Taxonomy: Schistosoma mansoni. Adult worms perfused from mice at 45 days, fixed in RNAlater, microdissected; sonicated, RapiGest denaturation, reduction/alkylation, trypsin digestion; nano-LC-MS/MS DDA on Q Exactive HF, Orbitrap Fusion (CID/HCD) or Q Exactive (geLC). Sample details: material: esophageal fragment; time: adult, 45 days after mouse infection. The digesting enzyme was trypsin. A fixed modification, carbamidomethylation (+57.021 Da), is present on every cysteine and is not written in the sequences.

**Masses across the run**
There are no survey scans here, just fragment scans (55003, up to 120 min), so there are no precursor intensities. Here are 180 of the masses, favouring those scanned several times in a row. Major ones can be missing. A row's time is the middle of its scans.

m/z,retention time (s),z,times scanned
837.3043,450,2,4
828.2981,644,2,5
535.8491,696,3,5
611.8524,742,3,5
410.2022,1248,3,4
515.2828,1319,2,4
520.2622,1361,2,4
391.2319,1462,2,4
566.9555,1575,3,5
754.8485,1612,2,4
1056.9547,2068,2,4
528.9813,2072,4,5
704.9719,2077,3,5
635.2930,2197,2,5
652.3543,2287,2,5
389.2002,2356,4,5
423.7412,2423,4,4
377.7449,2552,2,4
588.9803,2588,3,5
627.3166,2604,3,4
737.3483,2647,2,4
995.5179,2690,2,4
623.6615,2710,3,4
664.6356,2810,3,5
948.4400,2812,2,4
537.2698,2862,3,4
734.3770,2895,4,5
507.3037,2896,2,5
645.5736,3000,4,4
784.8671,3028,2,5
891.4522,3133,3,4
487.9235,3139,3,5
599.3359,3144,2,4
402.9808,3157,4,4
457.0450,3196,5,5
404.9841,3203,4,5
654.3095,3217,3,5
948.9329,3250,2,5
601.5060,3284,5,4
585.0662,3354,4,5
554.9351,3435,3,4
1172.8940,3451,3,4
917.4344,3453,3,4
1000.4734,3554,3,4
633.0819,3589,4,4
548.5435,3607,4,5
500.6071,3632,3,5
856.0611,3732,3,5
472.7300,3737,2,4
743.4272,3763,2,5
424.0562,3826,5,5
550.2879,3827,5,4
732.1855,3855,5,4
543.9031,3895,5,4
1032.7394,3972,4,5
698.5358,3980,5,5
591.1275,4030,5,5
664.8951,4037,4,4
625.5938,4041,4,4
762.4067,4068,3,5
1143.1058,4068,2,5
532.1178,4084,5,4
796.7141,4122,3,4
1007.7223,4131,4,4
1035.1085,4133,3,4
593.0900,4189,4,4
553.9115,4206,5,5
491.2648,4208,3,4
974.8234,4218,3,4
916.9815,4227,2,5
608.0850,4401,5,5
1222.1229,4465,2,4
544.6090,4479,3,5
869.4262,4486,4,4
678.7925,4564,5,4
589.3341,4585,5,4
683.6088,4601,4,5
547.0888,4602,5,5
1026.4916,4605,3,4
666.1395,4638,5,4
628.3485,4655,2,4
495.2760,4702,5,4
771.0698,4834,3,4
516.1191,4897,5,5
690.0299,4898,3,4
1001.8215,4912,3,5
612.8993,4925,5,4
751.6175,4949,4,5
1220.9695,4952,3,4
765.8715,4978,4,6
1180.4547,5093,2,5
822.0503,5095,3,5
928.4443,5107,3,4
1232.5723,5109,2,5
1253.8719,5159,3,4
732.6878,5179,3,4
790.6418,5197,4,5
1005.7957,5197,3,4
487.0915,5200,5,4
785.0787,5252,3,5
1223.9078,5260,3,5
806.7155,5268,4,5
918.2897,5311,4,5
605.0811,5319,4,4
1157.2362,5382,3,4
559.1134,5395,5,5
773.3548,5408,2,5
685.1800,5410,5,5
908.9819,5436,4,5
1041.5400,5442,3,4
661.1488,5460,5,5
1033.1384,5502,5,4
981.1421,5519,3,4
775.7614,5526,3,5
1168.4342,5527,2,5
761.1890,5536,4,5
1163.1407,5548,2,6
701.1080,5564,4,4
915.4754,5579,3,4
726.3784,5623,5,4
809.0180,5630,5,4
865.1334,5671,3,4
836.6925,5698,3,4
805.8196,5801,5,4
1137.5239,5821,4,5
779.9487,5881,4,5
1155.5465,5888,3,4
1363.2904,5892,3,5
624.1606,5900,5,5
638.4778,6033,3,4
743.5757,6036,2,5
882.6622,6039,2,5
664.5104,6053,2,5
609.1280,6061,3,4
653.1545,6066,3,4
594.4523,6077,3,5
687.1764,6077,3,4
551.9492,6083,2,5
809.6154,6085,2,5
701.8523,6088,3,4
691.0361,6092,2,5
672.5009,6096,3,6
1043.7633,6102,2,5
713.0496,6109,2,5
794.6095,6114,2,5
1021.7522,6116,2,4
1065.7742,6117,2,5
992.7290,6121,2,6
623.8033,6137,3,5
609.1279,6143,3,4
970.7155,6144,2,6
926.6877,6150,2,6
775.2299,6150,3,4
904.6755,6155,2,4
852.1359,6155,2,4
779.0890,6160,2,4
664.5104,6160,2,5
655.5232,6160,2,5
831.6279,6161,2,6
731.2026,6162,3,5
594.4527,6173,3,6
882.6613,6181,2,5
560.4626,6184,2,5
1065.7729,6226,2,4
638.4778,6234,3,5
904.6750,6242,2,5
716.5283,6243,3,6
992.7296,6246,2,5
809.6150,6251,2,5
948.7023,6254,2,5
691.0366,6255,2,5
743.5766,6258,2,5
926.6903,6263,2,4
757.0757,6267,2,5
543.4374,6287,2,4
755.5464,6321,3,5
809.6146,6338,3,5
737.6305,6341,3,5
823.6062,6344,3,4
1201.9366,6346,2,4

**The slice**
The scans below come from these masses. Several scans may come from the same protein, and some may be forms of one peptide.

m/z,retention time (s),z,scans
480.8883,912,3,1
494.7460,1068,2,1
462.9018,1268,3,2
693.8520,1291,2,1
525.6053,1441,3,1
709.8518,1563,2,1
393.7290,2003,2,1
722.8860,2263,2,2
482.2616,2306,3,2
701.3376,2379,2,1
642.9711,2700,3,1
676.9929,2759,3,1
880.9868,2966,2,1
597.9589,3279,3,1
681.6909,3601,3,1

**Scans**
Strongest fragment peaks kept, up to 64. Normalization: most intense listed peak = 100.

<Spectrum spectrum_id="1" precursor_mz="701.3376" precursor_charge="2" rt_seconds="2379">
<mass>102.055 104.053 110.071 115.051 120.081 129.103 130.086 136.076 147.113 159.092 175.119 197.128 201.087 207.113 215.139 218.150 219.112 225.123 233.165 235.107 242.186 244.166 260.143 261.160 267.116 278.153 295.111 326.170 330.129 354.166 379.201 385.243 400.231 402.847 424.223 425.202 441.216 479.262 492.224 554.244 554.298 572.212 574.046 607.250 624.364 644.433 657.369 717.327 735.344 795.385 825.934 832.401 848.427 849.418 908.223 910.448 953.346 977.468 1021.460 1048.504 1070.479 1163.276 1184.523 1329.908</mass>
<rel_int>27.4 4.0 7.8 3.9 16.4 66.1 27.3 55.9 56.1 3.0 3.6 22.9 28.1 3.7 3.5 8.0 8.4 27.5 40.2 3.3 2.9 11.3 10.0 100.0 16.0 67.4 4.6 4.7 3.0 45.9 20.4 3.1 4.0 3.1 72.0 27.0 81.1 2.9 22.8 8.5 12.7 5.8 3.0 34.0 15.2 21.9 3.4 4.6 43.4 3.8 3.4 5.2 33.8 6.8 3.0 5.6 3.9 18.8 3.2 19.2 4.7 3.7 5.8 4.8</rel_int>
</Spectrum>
Peak identities:
| m/z | ion |
|---|---|
| 147.113 | y1+ |
| 218.150 | y2+ |
| 492.224 | y4+ |
| 607.250 | y5+ |
| 735.344 | y6+ |
| 848.427 | y7+ |
| 977.468 | y8+ |
| 1048.504 | y9+ |
| 225.123 | b2+ |
| 354.166 | b3+ |
| 425.202 | b4+ |
| 554.244 | b5+ |
| 910.448 | b8+ |
| 1070.479 | b9+ |
| 1184.523 | b10+ |
| 129.103 | y1-H2O+ |
| 130.086 | y1-NH3+ |
| 717.327 | y6-H2O+ |
| 207.113 | b2-H2O+ |
| 197.128 | a2+ |
| 326.170 | a3+ |
| 330.129 | int. EAE |
| 102.055 | E immonium |
Leading candidate: [Gln->pyro-Glu]-QLEAELKDCNAK
ID confidence: secure, 99%
From: Paramyosin (A0A3Q0KEE5)

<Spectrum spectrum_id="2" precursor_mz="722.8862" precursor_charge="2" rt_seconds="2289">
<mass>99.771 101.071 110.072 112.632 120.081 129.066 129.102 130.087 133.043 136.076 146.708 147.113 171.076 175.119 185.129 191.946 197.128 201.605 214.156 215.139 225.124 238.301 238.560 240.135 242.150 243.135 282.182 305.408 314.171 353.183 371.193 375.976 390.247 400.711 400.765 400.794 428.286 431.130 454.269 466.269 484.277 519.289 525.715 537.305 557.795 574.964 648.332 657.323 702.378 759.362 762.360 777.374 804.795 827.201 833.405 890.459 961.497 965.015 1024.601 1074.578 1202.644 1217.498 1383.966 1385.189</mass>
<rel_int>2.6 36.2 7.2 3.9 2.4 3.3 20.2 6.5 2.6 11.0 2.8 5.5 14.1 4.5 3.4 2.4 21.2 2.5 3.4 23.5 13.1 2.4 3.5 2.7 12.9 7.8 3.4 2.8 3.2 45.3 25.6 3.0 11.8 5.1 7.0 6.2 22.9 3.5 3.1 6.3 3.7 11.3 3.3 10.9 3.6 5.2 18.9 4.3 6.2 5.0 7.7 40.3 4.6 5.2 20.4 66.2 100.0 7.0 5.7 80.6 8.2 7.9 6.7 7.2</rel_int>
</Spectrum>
Peak identities:
| m/z | ion |
|---|---|
| 147.113 | y1+ |
| 390.247 | y3+ |
| 519.289 | y4+ |
| 648.332 | y5+ |
| 777.374 | y6+ |
| 890.459 | y7+ |
| 961.497 | y8+ |
| 1074.578 | y9+ |
| 1202.644 | y10+ |
| 243.135 | b2+ |
| 371.193 | b3+ |
| 484.277 | b4+ |
| 129.102 | y1-H2O+ |
| 130.087 | y1-NH3+ |
| 759.362 | y6-H2O+ |
| 225.124 | b2-H2O+ |
| 353.183 | b3-H2O+ |
| 466.269 | b4-H2O+ |
| 537.305 | b5-H2O+ |
| 215.139 | a2+ |
| 185.129 | int. LA |
| 214.156 | int. LQ-CO |
| 242.150 | int. LQ |
| 314.171 | int. ALE |
| 101.071 | Q immonium |
Leading candidate: ELQLALEEESRK
ID confidence: secure, 99%
From: Paramyosin (A0A3Q0KEE5)

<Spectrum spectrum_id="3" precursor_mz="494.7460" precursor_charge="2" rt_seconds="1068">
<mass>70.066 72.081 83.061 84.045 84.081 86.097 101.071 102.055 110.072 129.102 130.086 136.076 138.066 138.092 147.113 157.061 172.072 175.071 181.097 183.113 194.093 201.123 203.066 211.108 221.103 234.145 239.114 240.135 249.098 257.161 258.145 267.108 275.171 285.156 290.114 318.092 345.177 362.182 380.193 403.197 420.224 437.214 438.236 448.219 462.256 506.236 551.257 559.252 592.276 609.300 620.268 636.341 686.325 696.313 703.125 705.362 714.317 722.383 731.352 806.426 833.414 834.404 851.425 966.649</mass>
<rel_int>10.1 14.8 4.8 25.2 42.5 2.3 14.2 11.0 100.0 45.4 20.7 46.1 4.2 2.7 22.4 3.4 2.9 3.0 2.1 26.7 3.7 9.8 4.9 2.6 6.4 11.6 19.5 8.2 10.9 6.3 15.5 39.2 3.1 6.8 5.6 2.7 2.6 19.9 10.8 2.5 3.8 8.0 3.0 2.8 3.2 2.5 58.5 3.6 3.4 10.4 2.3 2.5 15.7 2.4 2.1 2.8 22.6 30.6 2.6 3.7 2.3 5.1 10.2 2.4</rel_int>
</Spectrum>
Peak identities:
| m/z | ion |
|---|---|
| 147.113 | y1+ |
| 275.171 | y2+ |
| 438.236 | y3+ |
| 609.300 | y5+ |
| 722.383 | y6+ |
| 851.425 | y7+ |
| 267.108 | b2+ |
| 380.193 | b3+ |
| 437.214 | b4+ |
| 551.257 | b5+ |
| 714.317 | b6+ |
| 129.102 | y1-H2O+ |
| 130.086 | y1-NH3+ |
| 257.161 | y2-H2O+ |
| 258.145 | y2-NH3+ |
| 420.224 | y3-H2O+ |
| 592.276 | y5-NH3+ |
| 705.362 | y6-NH3+ |
| 833.414 | y7-H2O+ |
| 834.404 | y7-NH3+ |
| 249.098 | b2-H2O+ |
| 362.182 | b3-H2O+ |
| 696.313 | b6-H2O+ |
| 239.114 | a2+ |
| 686.325 | a6+ |
| 172.072 | int. GN |
| 285.156 | int. LGN |
| 448.219 | int. LGNY |
| 84.045 | E-H2O immonium |
| 84.081 | K-NH3 immonium |
| 86.097 | L/I immonium |
| 101.071 | Q immonium |
| 102.055 | E immonium |
| 110.072 | H immonium |
| 136.076 | Y immonium |
Leading candidate: HELGNYQK
ID confidence: secure, 99%
From: Paramyosin (A0A3Q0KEE5)

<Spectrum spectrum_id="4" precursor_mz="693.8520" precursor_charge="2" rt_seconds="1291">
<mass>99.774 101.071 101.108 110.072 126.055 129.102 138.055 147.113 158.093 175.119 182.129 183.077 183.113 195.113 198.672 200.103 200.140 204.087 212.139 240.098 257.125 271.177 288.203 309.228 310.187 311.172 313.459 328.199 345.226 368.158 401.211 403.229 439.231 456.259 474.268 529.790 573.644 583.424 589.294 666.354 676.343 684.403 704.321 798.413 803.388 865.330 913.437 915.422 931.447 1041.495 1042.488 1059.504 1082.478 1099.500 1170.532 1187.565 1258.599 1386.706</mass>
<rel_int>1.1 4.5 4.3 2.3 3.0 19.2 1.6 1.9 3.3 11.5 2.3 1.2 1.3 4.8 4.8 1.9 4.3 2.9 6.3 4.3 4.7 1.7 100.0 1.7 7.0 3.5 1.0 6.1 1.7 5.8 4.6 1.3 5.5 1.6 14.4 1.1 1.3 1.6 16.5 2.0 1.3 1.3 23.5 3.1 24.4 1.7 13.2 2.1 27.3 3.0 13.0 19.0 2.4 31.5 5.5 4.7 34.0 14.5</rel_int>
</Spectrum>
Peak identities:
| m/z | ion |
|---|---|
| 175.119 | y1+ |
| 288.203 | y2+ |
| 403.229 | y3+ |
| 474.268 | y4+ |
| 589.294 | y5+ |
| 704.321 | y6+ |
| 803.388 | y7+ |
| 931.447 | y8+ |
| 1059.504 | y9+ |
| 1187.565 | y10+ |
| 1258.599 | y11+ |
| 200.140 | b2+ |
| 328.199 | b3+ |
| 456.259 | b4+ |
| 798.413 | b7+ |
| 913.437 | b8+ |
| 1099.500 | b10+ |
| 158.093 | y1-NH3+ |
| 271.177 | y2-NH3+ |
| 1041.495 | y9-H2O+ |
| 1042.488 | y9-NH3+ |
| 1170.532 | y10-NH3+ |
| 182.129 | b2-H2O+ |
| 183.113 | b2-NH3+ |
| 310.187 | b3-H2O+ |
| 311.172 | b3-NH3+ |
| 439.231 | b4-NH3+ |
| 666.354 | b6-NH3+ |
| 1082.478 | b10-NH3+ |
| 101.108 | a1+ |
| 1386.706 | precursor+ |
| 200.103 | int. AQ |
| 257.125 | int. QQ |
| 101.071 | Q immonium |
Leading candidate: KAQQQVDDADLR
ID confidence: secure, 99%
From: Paramyosin (A0A3Q0KEE5)

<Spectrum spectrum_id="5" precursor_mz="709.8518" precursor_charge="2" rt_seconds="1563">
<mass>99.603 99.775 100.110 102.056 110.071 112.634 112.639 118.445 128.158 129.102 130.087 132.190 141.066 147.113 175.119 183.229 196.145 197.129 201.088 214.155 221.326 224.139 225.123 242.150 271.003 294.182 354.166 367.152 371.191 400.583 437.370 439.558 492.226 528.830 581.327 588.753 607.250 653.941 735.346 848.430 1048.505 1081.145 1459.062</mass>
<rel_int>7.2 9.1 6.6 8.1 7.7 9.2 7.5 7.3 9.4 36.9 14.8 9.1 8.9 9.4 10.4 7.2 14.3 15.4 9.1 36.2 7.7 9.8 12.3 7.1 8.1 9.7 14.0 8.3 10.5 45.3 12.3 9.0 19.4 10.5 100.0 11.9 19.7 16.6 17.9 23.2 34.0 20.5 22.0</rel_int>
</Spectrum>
Relative to scan 1, this peptide measures about 17.03 Da heavier. Shared peaks include that scan's y1+, y4+, y5+, y6+, y7+ and y9+. Shifted by that mass: scan 1's b2+ to 242.150, b3+ to 371.191.
Peak identities:
| m/z | ion |
|---|---|
| 147.113 | y1+ |
| 492.226 | y4+ |
| 607.250 | y5+ |
| 735.346 | y6+ |
| 848.430 | y7+ |
| 1048.505 | y9+ |
| 242.150 | b2+ |
| 371.191 | b3+ |
| 129.102 | y1-H2O+ |
| 130.087 | y1-NH3+ |
| 224.139 | b2-H2O+ |
| 225.123 | b2-NH3+ |
| 354.166 | b3-NH3+ |
| 214.155 | a2+ |
| 102.056 | E immonium |
Leading candidate: QLEAELKDCNAK
ID confidence: secure, 99%
From: Paramyosin (A0A3Q0KEE5)

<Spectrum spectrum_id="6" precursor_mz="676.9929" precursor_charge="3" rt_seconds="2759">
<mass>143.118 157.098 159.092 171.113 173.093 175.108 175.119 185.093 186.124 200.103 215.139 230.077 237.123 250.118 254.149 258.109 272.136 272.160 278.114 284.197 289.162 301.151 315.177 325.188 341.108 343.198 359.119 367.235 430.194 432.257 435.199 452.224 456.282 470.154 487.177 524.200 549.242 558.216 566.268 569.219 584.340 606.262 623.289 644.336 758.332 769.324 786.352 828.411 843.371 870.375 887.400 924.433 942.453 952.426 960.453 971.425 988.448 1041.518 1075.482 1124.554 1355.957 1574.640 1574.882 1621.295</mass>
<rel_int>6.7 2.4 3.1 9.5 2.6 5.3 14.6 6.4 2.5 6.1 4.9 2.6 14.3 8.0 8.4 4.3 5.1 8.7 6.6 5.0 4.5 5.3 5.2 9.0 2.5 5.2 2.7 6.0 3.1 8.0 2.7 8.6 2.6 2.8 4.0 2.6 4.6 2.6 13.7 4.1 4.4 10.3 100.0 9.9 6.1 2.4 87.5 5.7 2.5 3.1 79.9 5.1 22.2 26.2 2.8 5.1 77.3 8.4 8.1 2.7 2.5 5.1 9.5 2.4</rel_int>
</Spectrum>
Peak identities:
| m/z | ion |
|---|---|
| 175.119 | y1+ |
| 289.162 | y2+ |
| 452.224 | y3+ |
| 566.268 | y4+ |
| 623.289 | y5+ |
| 786.352 | y6+ |
| 887.400 | y7+ |
| 988.448 | y8+ |
| 171.113 | b2+ |
| 284.197 | b3+ |
| 456.282 | b5+ |
| 584.340 | b6+ |
| 828.411 | b8+ |
| 942.453 | b9+ |
| 1041.518 | b10+ |
| 272.136 | y2-NH3+ |
| 435.199 | y3-NH3+ |
| 549.242 | y4-NH3+ |
| 606.262 | y5-NH3+ |
| 769.324 | y6-NH3+ |
| 870.375 | y7-NH3+ |
| 971.425 | y8-NH3+ |
| 367.235 | b4-H2O+ |
| 924.433 | b9-H2O+ |
| 1124.554 | b11-H2O+ |
| 143.118 | a2+ |
| 173.093 | int. TA |
| 200.103 | int. AQ |
| 215.139 | int. LT |
| 230.077 | int. DN |
| 250.118 | int. NY-CO |
| 254.149 | int. GLT-H2O |
| 258.109 | int. QE |
| 272.160 | int. GLT |
| 278.114 | int. NY |
| 301.151 | int. TAQ |
| 341.108 | int. EDN-H2O |
| 343.198 | int. GLTA |
| 359.119 | int. EDN |
| 430.194 | int. TAQE |
| 487.177 | int. QEDN |
Leading candidate: IGLTAQEDNVTTYGNYNR
ID confidence: secure, 99%
From: Paramyosin (A0A3Q0KEE5)

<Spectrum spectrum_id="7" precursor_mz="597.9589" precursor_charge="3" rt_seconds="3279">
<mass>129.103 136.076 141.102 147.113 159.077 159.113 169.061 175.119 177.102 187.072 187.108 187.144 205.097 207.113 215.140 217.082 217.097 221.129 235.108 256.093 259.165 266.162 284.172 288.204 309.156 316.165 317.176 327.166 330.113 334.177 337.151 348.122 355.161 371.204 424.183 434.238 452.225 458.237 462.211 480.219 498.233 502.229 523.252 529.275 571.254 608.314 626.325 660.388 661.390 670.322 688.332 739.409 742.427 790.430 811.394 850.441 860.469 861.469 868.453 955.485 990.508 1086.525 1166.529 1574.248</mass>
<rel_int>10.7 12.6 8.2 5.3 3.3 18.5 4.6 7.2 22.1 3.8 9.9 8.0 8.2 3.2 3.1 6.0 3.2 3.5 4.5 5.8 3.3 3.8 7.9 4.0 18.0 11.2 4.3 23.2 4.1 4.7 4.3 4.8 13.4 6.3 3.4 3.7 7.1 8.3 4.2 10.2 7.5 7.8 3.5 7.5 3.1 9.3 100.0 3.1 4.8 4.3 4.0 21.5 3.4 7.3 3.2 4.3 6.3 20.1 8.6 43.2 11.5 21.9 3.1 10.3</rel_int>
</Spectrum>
Peak identities:
| m/z | ion |
|---|---|
| 147.113 | y1+ |
| 284.172 | y2+ |
| 371.204 | y3+ |
| 458.237 | y4+ |
| 529.275 | y5+ |
| 626.325 | y6+ |
| 739.409 | y7+ |
| 868.453 | y8+ |
| 955.485 | y9+ |
| 1086.525 | y10+ |
| 187.072 | b2+ |
| 129.103 | y1-H2O+ |
| 266.162 | y2-H2O+ |
| 177.102 | y3-H2O++ |
| 608.314 | y6-H2O+ |
| 850.441 | y8-H2O+ |
| 169.061 | b2-H2O+ |
| 256.093 | b3-H2O+ |
| 355.161 | b4-H2O+ |
| 502.229 | b5-H2O+ |
| 688.332 | b7-H2O+ |
| 159.077 | a2+ |
| 159.113 | int. SV-CO |
| 187.108 | int. SV |
| 207.113 | int. FS-CO |
| 217.082 | int. SE |
| 217.097 | int. FS-H2O |
| 235.108 | int. FS |
| 316.165 | int. SVF-H2O |
| 330.113 | int. MSE-H2O |
| 334.177 | int. SVF |
| 348.122 | int. MSE |
| 480.219 | int. PASSH |
Leading candidate: EGSVFSVMSELPASSHK
ID confidence: secure, 99%
From: Paramyosin (A0A3Q0KEE5)

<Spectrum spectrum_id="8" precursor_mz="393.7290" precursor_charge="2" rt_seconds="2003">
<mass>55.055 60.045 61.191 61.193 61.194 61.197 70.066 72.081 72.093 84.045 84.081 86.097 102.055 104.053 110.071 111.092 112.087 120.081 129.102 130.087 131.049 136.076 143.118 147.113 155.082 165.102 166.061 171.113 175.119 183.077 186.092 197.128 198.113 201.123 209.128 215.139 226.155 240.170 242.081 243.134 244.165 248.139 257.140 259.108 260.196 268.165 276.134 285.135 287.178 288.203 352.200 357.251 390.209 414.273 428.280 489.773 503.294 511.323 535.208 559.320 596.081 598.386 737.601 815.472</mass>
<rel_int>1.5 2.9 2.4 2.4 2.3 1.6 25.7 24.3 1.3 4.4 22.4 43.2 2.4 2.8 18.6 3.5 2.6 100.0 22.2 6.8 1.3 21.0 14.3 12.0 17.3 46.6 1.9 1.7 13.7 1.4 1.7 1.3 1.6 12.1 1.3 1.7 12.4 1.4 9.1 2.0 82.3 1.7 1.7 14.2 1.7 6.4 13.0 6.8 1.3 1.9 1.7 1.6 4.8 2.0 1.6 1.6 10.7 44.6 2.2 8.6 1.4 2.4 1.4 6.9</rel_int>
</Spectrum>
Peak identities:
| m/z | ion |
|---|---|
| 147.113 | y1+ |
| 244.165 | y2+ |
| 357.251 | y3+ |
| 414.273 | y4+ |
| 511.323 | y5+ |
| 276.134 | b2+ |
| 129.102 | y1-H2O+ |
| 130.087 | y1-NH3+ |
| 226.155 | y2-H2O+ |
| 259.108 | b2-NH3+ |
| 248.139 | a2+ |
| 143.118 | int. GI-CO |
| 155.082 | int. PG |
| 171.113 | int. GI |
| 268.165 | int. PGI |
| 70.066 | P immonium |
| 84.045 | Q-NH3 immonium |
| 84.081 | K-NH3 immonium |
| 86.097 | L/I immonium |
| 120.081 | F immonium |
Leading candidate: FQPGIPK
ID confidence: secure, 99%
From: Paramyosin (A0A3Q0KEE5)

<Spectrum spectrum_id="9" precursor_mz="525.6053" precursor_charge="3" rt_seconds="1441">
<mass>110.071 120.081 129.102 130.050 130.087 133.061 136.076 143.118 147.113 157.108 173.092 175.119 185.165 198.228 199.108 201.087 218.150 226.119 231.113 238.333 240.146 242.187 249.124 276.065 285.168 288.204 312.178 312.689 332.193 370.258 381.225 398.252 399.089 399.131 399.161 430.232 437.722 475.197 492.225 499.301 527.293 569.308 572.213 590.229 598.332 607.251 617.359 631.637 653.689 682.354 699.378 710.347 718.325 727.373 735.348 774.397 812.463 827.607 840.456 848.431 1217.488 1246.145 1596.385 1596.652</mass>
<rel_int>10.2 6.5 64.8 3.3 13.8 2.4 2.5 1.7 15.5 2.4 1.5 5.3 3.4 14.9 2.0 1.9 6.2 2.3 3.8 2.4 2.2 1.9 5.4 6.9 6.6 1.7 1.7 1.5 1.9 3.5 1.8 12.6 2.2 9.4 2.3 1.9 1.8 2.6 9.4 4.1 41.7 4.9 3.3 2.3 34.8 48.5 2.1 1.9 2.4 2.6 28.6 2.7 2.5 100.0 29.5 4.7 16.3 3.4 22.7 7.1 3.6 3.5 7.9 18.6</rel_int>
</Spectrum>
Against scan 5, the neutral mass is about 156.11 Da heavier. Shared peaks include that scan's y1+, y4+, y5+, y6+ and y7+. Shifted by that mass: scan 5's b2+ to 398.252 (b3+ here), b3+ to 527.293 (b4+ here).
Peak identities:
| m/z | ion |
|---|---|
| 147.113 | y1+ |
| 218.150 | y2+ |
| 332.193 | y3+ |
| 492.225 | y4+ |
| 607.251 | y5+ |
| 735.348 | y6+ |
| 848.431 | y7+ |
| 285.168 | b2+ |
| 398.252 | b3+ |
| 527.293 | b4+ |
| 598.332 | b5+ |
| 727.373 | b6+ |
| 840.456 | b7+ |
| 129.102 | y1-H2O+ |
| 130.087 | y1-NH3+ |
| 475.197 | y4-NH3+ |
| 590.229 | y5-NH3+ |
| 718.325 | y6-NH3+ |
| 381.225 | b3-NH3+ |
| 710.347 | b6-NH3+ |
| 370.258 | a3+ |
| 499.301 | a4+ |
| 699.378 | a6+ |
| 812.463 | a7+ |
| 173.092 | int. EA-CO |
| 201.087 | int. EA |
| 242.187 | int. LK |
| 276.065 | int. DC |
Leading candidate: RQLEAELKDCNAK
ID confidence: secure, 99%
From: Paramyosin (A0A3Q0KEE5)

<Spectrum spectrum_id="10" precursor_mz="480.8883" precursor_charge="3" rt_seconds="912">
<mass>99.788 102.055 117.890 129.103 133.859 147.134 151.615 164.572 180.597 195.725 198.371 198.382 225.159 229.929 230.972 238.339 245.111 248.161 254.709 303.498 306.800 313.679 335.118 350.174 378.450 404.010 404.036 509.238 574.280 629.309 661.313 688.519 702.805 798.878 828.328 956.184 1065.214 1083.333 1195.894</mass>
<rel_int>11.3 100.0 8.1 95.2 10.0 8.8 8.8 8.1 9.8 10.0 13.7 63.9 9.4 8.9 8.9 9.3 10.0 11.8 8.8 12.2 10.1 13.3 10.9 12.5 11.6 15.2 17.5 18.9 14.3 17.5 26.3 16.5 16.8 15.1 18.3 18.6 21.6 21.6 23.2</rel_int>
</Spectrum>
Peak identities:
| m/z | ion |
|---|---|
| 248.161 | y2+ |
| 509.238 | y4+ |
| 629.309 | b5+ |
| 129.103 | y1-H2O+ |
| 574.280 | y5-CH4SO+ |
| 661.313 | y6-CH4SO+ |
| 225.159 | b2-NH3+ |
| 102.055 | E immonium |
Leading candidate: KLEEESSENM[Oxidation]TK
ID confidence: probable, 90%
From: Paramyosin (A0A3Q0KEE5)

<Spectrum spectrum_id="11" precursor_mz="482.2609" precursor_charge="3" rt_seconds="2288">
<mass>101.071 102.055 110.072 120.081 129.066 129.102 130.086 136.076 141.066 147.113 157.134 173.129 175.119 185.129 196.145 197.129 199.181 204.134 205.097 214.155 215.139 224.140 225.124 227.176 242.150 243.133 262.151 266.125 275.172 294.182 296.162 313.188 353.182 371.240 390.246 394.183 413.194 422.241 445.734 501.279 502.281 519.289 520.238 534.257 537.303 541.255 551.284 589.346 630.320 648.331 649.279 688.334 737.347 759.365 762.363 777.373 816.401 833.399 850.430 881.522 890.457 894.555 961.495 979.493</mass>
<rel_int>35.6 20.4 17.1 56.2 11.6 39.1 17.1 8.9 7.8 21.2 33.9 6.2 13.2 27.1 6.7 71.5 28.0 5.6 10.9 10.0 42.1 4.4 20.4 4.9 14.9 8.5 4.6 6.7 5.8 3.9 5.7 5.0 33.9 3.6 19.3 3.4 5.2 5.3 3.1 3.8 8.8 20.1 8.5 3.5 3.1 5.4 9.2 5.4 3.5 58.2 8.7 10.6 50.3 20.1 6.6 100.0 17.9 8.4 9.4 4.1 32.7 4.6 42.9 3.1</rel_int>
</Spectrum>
Same neutral mass as scan 2, in a different charge state and at about the same time. Recurring here: that scan's b2+, y1+, y3+, y4+, y5+, y6+, y7+ and y8+.
Peak identities:
| m/z | ion |
|---|---|
| 147.113 | y1+ |
| 390.246 | y3+ |
| 519.289 | y4+ |
| 648.331 | y5+ |
| 777.373 | y6+ |
| 890.457 | y7+ |
| 445.734 | y7++ |
| 961.495 | y8+ |
| 243.133 | b2+ |
| 129.102 | y1-H2O+ |
| 130.086 | y1-NH3+ |
| 501.279 | y4-H2O+ |
| 630.320 | y5-H2O+ |
| 759.365 | y6-H2O+ |
| 225.124 | b2-H2O+ |
| 353.182 | b3-H2O+ |
| 537.303 | b5-H2O+ |
| 102.055 | a1+ |
| 215.139 | a2+ |
| 157.134 | int. LA-CO |
| 185.129 | int. LA |
| 214.155 | int. LQ-CO |
| 242.150 | int. LQ |
| 313.188 | int. QLA |
| 101.071 | Q immonium |
Leading candidate: ELQLALEEESRK
ID confidence: secure, 99%
From: Paramyosin (A0A3Q0KEE5)

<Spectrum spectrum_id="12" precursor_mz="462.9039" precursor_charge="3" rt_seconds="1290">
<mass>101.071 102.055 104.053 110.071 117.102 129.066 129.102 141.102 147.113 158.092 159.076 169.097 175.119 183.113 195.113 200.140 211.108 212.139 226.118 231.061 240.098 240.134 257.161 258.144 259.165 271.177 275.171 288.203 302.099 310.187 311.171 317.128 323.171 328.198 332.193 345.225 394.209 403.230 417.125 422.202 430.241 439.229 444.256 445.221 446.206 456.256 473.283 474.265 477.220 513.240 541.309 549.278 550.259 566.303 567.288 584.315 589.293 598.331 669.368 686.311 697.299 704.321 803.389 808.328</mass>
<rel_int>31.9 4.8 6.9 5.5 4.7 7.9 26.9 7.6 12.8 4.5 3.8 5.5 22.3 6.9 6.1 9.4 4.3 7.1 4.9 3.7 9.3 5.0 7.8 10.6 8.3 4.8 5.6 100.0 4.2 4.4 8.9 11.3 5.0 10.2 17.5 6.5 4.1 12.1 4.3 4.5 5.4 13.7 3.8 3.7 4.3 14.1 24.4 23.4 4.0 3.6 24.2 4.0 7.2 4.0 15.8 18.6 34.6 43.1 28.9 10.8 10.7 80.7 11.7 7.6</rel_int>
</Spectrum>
Same neutral mass as scan 4, in a different charge state and at about the same time. The peaks in common include scan 4's b4+, y1+, y2+, y3+, y4+, y5+, y6+ and y7+.
Peak identities:
| m/z | ion |
|---|---|
| 175.119 | y1+ |
| 288.203 | y2+ |
| 403.230 | y3+ |
| 474.265 | y4+ |
| 589.293 | y5+ |
| 704.321 | y6+ |
| 803.389 | y7+ |
| 200.140 | b2+ |
| 328.198 | b3+ |
| 456.256 | b4+ |
| 584.315 | b5+ |
| 550.259 | b10++ |
| 158.092 | y1-NH3+ |
| 271.177 | y2-NH3+ |
| 686.311 | y6-H2O+ |
| 183.113 | b2-NH3+ |
| 310.187 | b3-H2O+ |
| 311.171 | b3-NH3+ |
| 439.229 | b4-NH3+ |
| 566.303 | b5-H2O+ |
| 567.288 | b5-NH3+ |
| 231.061 | int. DD |
| 302.099 | int. DDA |
| 417.125 | int. DDAD |
| 101.071 | Q immonium |
Leading candidate: KAQQQVDDADLR
ID confidence: secure, 99%
From: Paramyosin (A0A3Q0KEE5)

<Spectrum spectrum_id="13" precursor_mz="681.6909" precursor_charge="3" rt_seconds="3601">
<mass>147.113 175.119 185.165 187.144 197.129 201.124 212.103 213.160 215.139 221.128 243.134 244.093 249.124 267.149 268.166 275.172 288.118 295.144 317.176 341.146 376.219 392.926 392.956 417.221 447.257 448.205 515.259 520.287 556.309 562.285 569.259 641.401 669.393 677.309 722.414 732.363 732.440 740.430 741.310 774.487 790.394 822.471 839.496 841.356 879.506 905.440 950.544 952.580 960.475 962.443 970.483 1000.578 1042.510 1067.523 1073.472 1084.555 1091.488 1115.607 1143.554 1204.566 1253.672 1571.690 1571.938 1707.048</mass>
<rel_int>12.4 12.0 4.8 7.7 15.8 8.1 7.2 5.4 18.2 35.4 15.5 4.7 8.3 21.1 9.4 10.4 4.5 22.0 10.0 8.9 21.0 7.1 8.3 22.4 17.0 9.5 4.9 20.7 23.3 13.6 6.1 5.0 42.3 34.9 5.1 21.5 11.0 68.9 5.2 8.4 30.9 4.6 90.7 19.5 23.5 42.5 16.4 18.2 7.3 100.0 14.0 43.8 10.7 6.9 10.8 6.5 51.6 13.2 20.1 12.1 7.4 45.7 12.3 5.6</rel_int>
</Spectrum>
Peak identities:
| m/z | ion |
|---|---|
| 147.113 | y1+ |
| 275.172 | y3+ |
| 376.219 | y4+ |
| 447.257 | y5+ |
| 562.285 | y6+ |
| 677.309 | y7+ |
| 790.394 | y8+ |
| 962.443 | y10+ |
| 1091.488 | y11+ |
| 1204.566 | y12+ |
| 556.309 | b5+ |
| 669.393 | b6+ |
| 740.430 | b7+ |
| 839.496 | b8+ |
| 952.580 | b9+ |
| 1253.672 | b12+ |
| 201.124 | y2-NH3+ |
| 1073.472 | y11-H2O+ |
| 722.414 | b7-H2O+ |
| 822.471 | b8-NH3+ |
| 641.401 | a6+ |
| 185.165 | int. VL-CO |
| 213.160 | int. VL |
| 215.139 | int. LE-CO |
| 243.134 | int. LE |
| 288.118 | int. DAT |
Leading candidate: KLEGQIAVLEGDLDDATGAK
ID confidence: secure, 99%
From: Paramyosin (A0A3Q0KEE5)

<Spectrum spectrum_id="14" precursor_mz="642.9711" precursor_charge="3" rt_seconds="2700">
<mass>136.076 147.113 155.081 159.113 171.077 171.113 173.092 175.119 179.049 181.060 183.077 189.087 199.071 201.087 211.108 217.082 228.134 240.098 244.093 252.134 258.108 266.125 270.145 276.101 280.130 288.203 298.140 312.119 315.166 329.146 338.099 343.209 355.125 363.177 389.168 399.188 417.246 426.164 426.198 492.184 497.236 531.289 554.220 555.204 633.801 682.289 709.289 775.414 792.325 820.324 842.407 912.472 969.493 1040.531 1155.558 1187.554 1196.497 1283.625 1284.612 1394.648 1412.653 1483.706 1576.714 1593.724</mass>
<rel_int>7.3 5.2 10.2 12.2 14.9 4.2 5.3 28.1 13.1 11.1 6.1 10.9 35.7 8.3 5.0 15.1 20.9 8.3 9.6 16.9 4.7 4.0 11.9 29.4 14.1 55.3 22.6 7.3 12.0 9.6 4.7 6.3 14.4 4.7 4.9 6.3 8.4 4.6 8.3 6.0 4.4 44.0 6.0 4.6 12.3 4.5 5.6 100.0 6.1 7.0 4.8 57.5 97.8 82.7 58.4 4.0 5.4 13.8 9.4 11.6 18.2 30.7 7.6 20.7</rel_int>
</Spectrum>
Peak identities:
| m/z | ion |
|---|---|
| 175.119 | y1+ |
| 288.203 | y2+ |
| 417.246 | y3+ |
| 531.289 | y4+ |
| 775.414 | y6+ |
| 912.472 | y7+ |
| 969.493 | y8+ |
| 1040.531 | y9+ |
| 1155.558 | y10+ |
| 1283.625 | y11+ |
| 1412.653 | y12+ |
| 1483.706 | y13+ |
| 217.082 | b2+ |
| 633.801 | y11-NH3++ |
| 1394.648 | y12-H2O+ |
| 199.071 | b2-H2O+ |
| 298.140 | b3-H2O+ |
| 426.198 | b4-H2O+ |
| 497.236 | b5-H2O+ |
| 189.087 | a2+ |
| 173.092 | int. AE-CO |
| 183.077 | int. AE-H2O |
| 201.087 | int. AE |
| 228.134 | int. VQ |
| 240.098 | int. EQ-H2O |
| 244.093 | int. QD |
| 258.108 | int. EQ |
| 266.125 | int. AGH |
| 315.166 | int. SVQ |
| 329.146 | int. QAE |
Leading candidate: ESVQAEQDAGHMINELR
ID confidence: secure, 99%
From: Paramyosin (A0A3Q0KEE5)

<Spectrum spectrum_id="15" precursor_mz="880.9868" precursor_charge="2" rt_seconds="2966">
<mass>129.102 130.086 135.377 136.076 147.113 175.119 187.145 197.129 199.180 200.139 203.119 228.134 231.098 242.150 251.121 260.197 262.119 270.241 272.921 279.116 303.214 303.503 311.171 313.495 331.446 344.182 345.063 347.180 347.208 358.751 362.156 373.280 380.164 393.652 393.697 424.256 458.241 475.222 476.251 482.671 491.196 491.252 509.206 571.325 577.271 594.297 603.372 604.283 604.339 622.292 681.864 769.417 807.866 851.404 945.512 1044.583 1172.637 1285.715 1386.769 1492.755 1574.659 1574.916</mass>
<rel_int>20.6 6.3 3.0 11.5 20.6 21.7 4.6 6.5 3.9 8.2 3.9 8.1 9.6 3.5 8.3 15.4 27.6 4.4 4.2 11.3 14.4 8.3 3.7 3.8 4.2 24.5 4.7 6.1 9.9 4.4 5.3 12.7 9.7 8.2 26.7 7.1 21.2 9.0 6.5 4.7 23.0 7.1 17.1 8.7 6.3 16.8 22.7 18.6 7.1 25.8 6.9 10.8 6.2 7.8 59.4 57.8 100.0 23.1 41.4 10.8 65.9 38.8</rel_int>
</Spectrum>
Peak identities:
| m/z | ion |
|---|---|
| 175.119 | y1+ |
| 303.214 | y2+ |
| 604.339 | y5+ |
| 945.512 | y8+ |
| 1044.583 | y9+ |
| 1172.637 | y10+ |
| 1285.715 | y11+ |
| 1386.769 | y12+ |
| 262.119 | b3+ |
| 476.251 | b5+ |
| 458.241 | b5-H2O+ |
| 571.325 | b6-H2O+ |
| 228.134 | int. GGL |
Leading candidate: FGGLTIQVNNLTAEKR
ID confidence: secure, 99%
From: Paramyosin (A0A3Q0KEE5)

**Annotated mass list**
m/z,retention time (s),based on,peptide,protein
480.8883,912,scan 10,KLEEESSENM[Oxidation]TK,Paramyosin (A0A3Q0KEE5)
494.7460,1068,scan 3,HELGNYQK,Paramyosin (A0A3Q0KEE5)
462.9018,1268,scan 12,KAQQQVDDADLR,Paramyosin (A0A3Q0KEE5)
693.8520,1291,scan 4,KAQQQVDDADLR,Paramyosin (A0A3Q0KEE5)
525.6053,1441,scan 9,RQLEAELKDCNAK,Paramyosin (A0A3Q0KEE5)
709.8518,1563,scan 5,QLEAELKDCNAK,Paramyosin (A0A3Q0KEE5)
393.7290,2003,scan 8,FQPGIPK,Paramyosin (A0A3Q0KEE5)
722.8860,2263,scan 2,ELQLALEEESRK,Paramyosin (A0A3Q0KEE5)
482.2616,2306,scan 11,ELQLALEEESRK,Paramyosin (A0A3Q0KEE5)
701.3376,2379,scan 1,[Gln->pyro-Glu]-QLEAELKDCNAK,Paramyosin (A0A3Q0KEE5)
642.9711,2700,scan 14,ESVQAEQDAGHMINELR,Paramyosin (A0A3Q0KEE5)
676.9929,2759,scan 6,IGLTAQEDNVTTYGNYNR,Paramyosin (A0A3Q0KEE5)
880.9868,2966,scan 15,FGGLTIQVNNLTAEKR,Paramyosin (A0A3Q0KEE5)
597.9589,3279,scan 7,EGSVFSVMSELPASSHK,Paramyosin (A0A3Q0KEE5)
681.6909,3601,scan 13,KLEGQIAVLEGDLDDATGAK,Paramyosin (A0A3Q0KEE5)

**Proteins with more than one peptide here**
- Scans 1, 2, 3, 4, 5, 6, 7, 8, 9, 10, 11, 12, 13, 14 and 15: 12 peptides of Paramyosin (A0A3Q0KEE5). These scans cover residues 621-668, 704-716, 744-755, 772-788, 821-832, 840-857, 876-892, 895-901 and 906-913 of its 932 residues.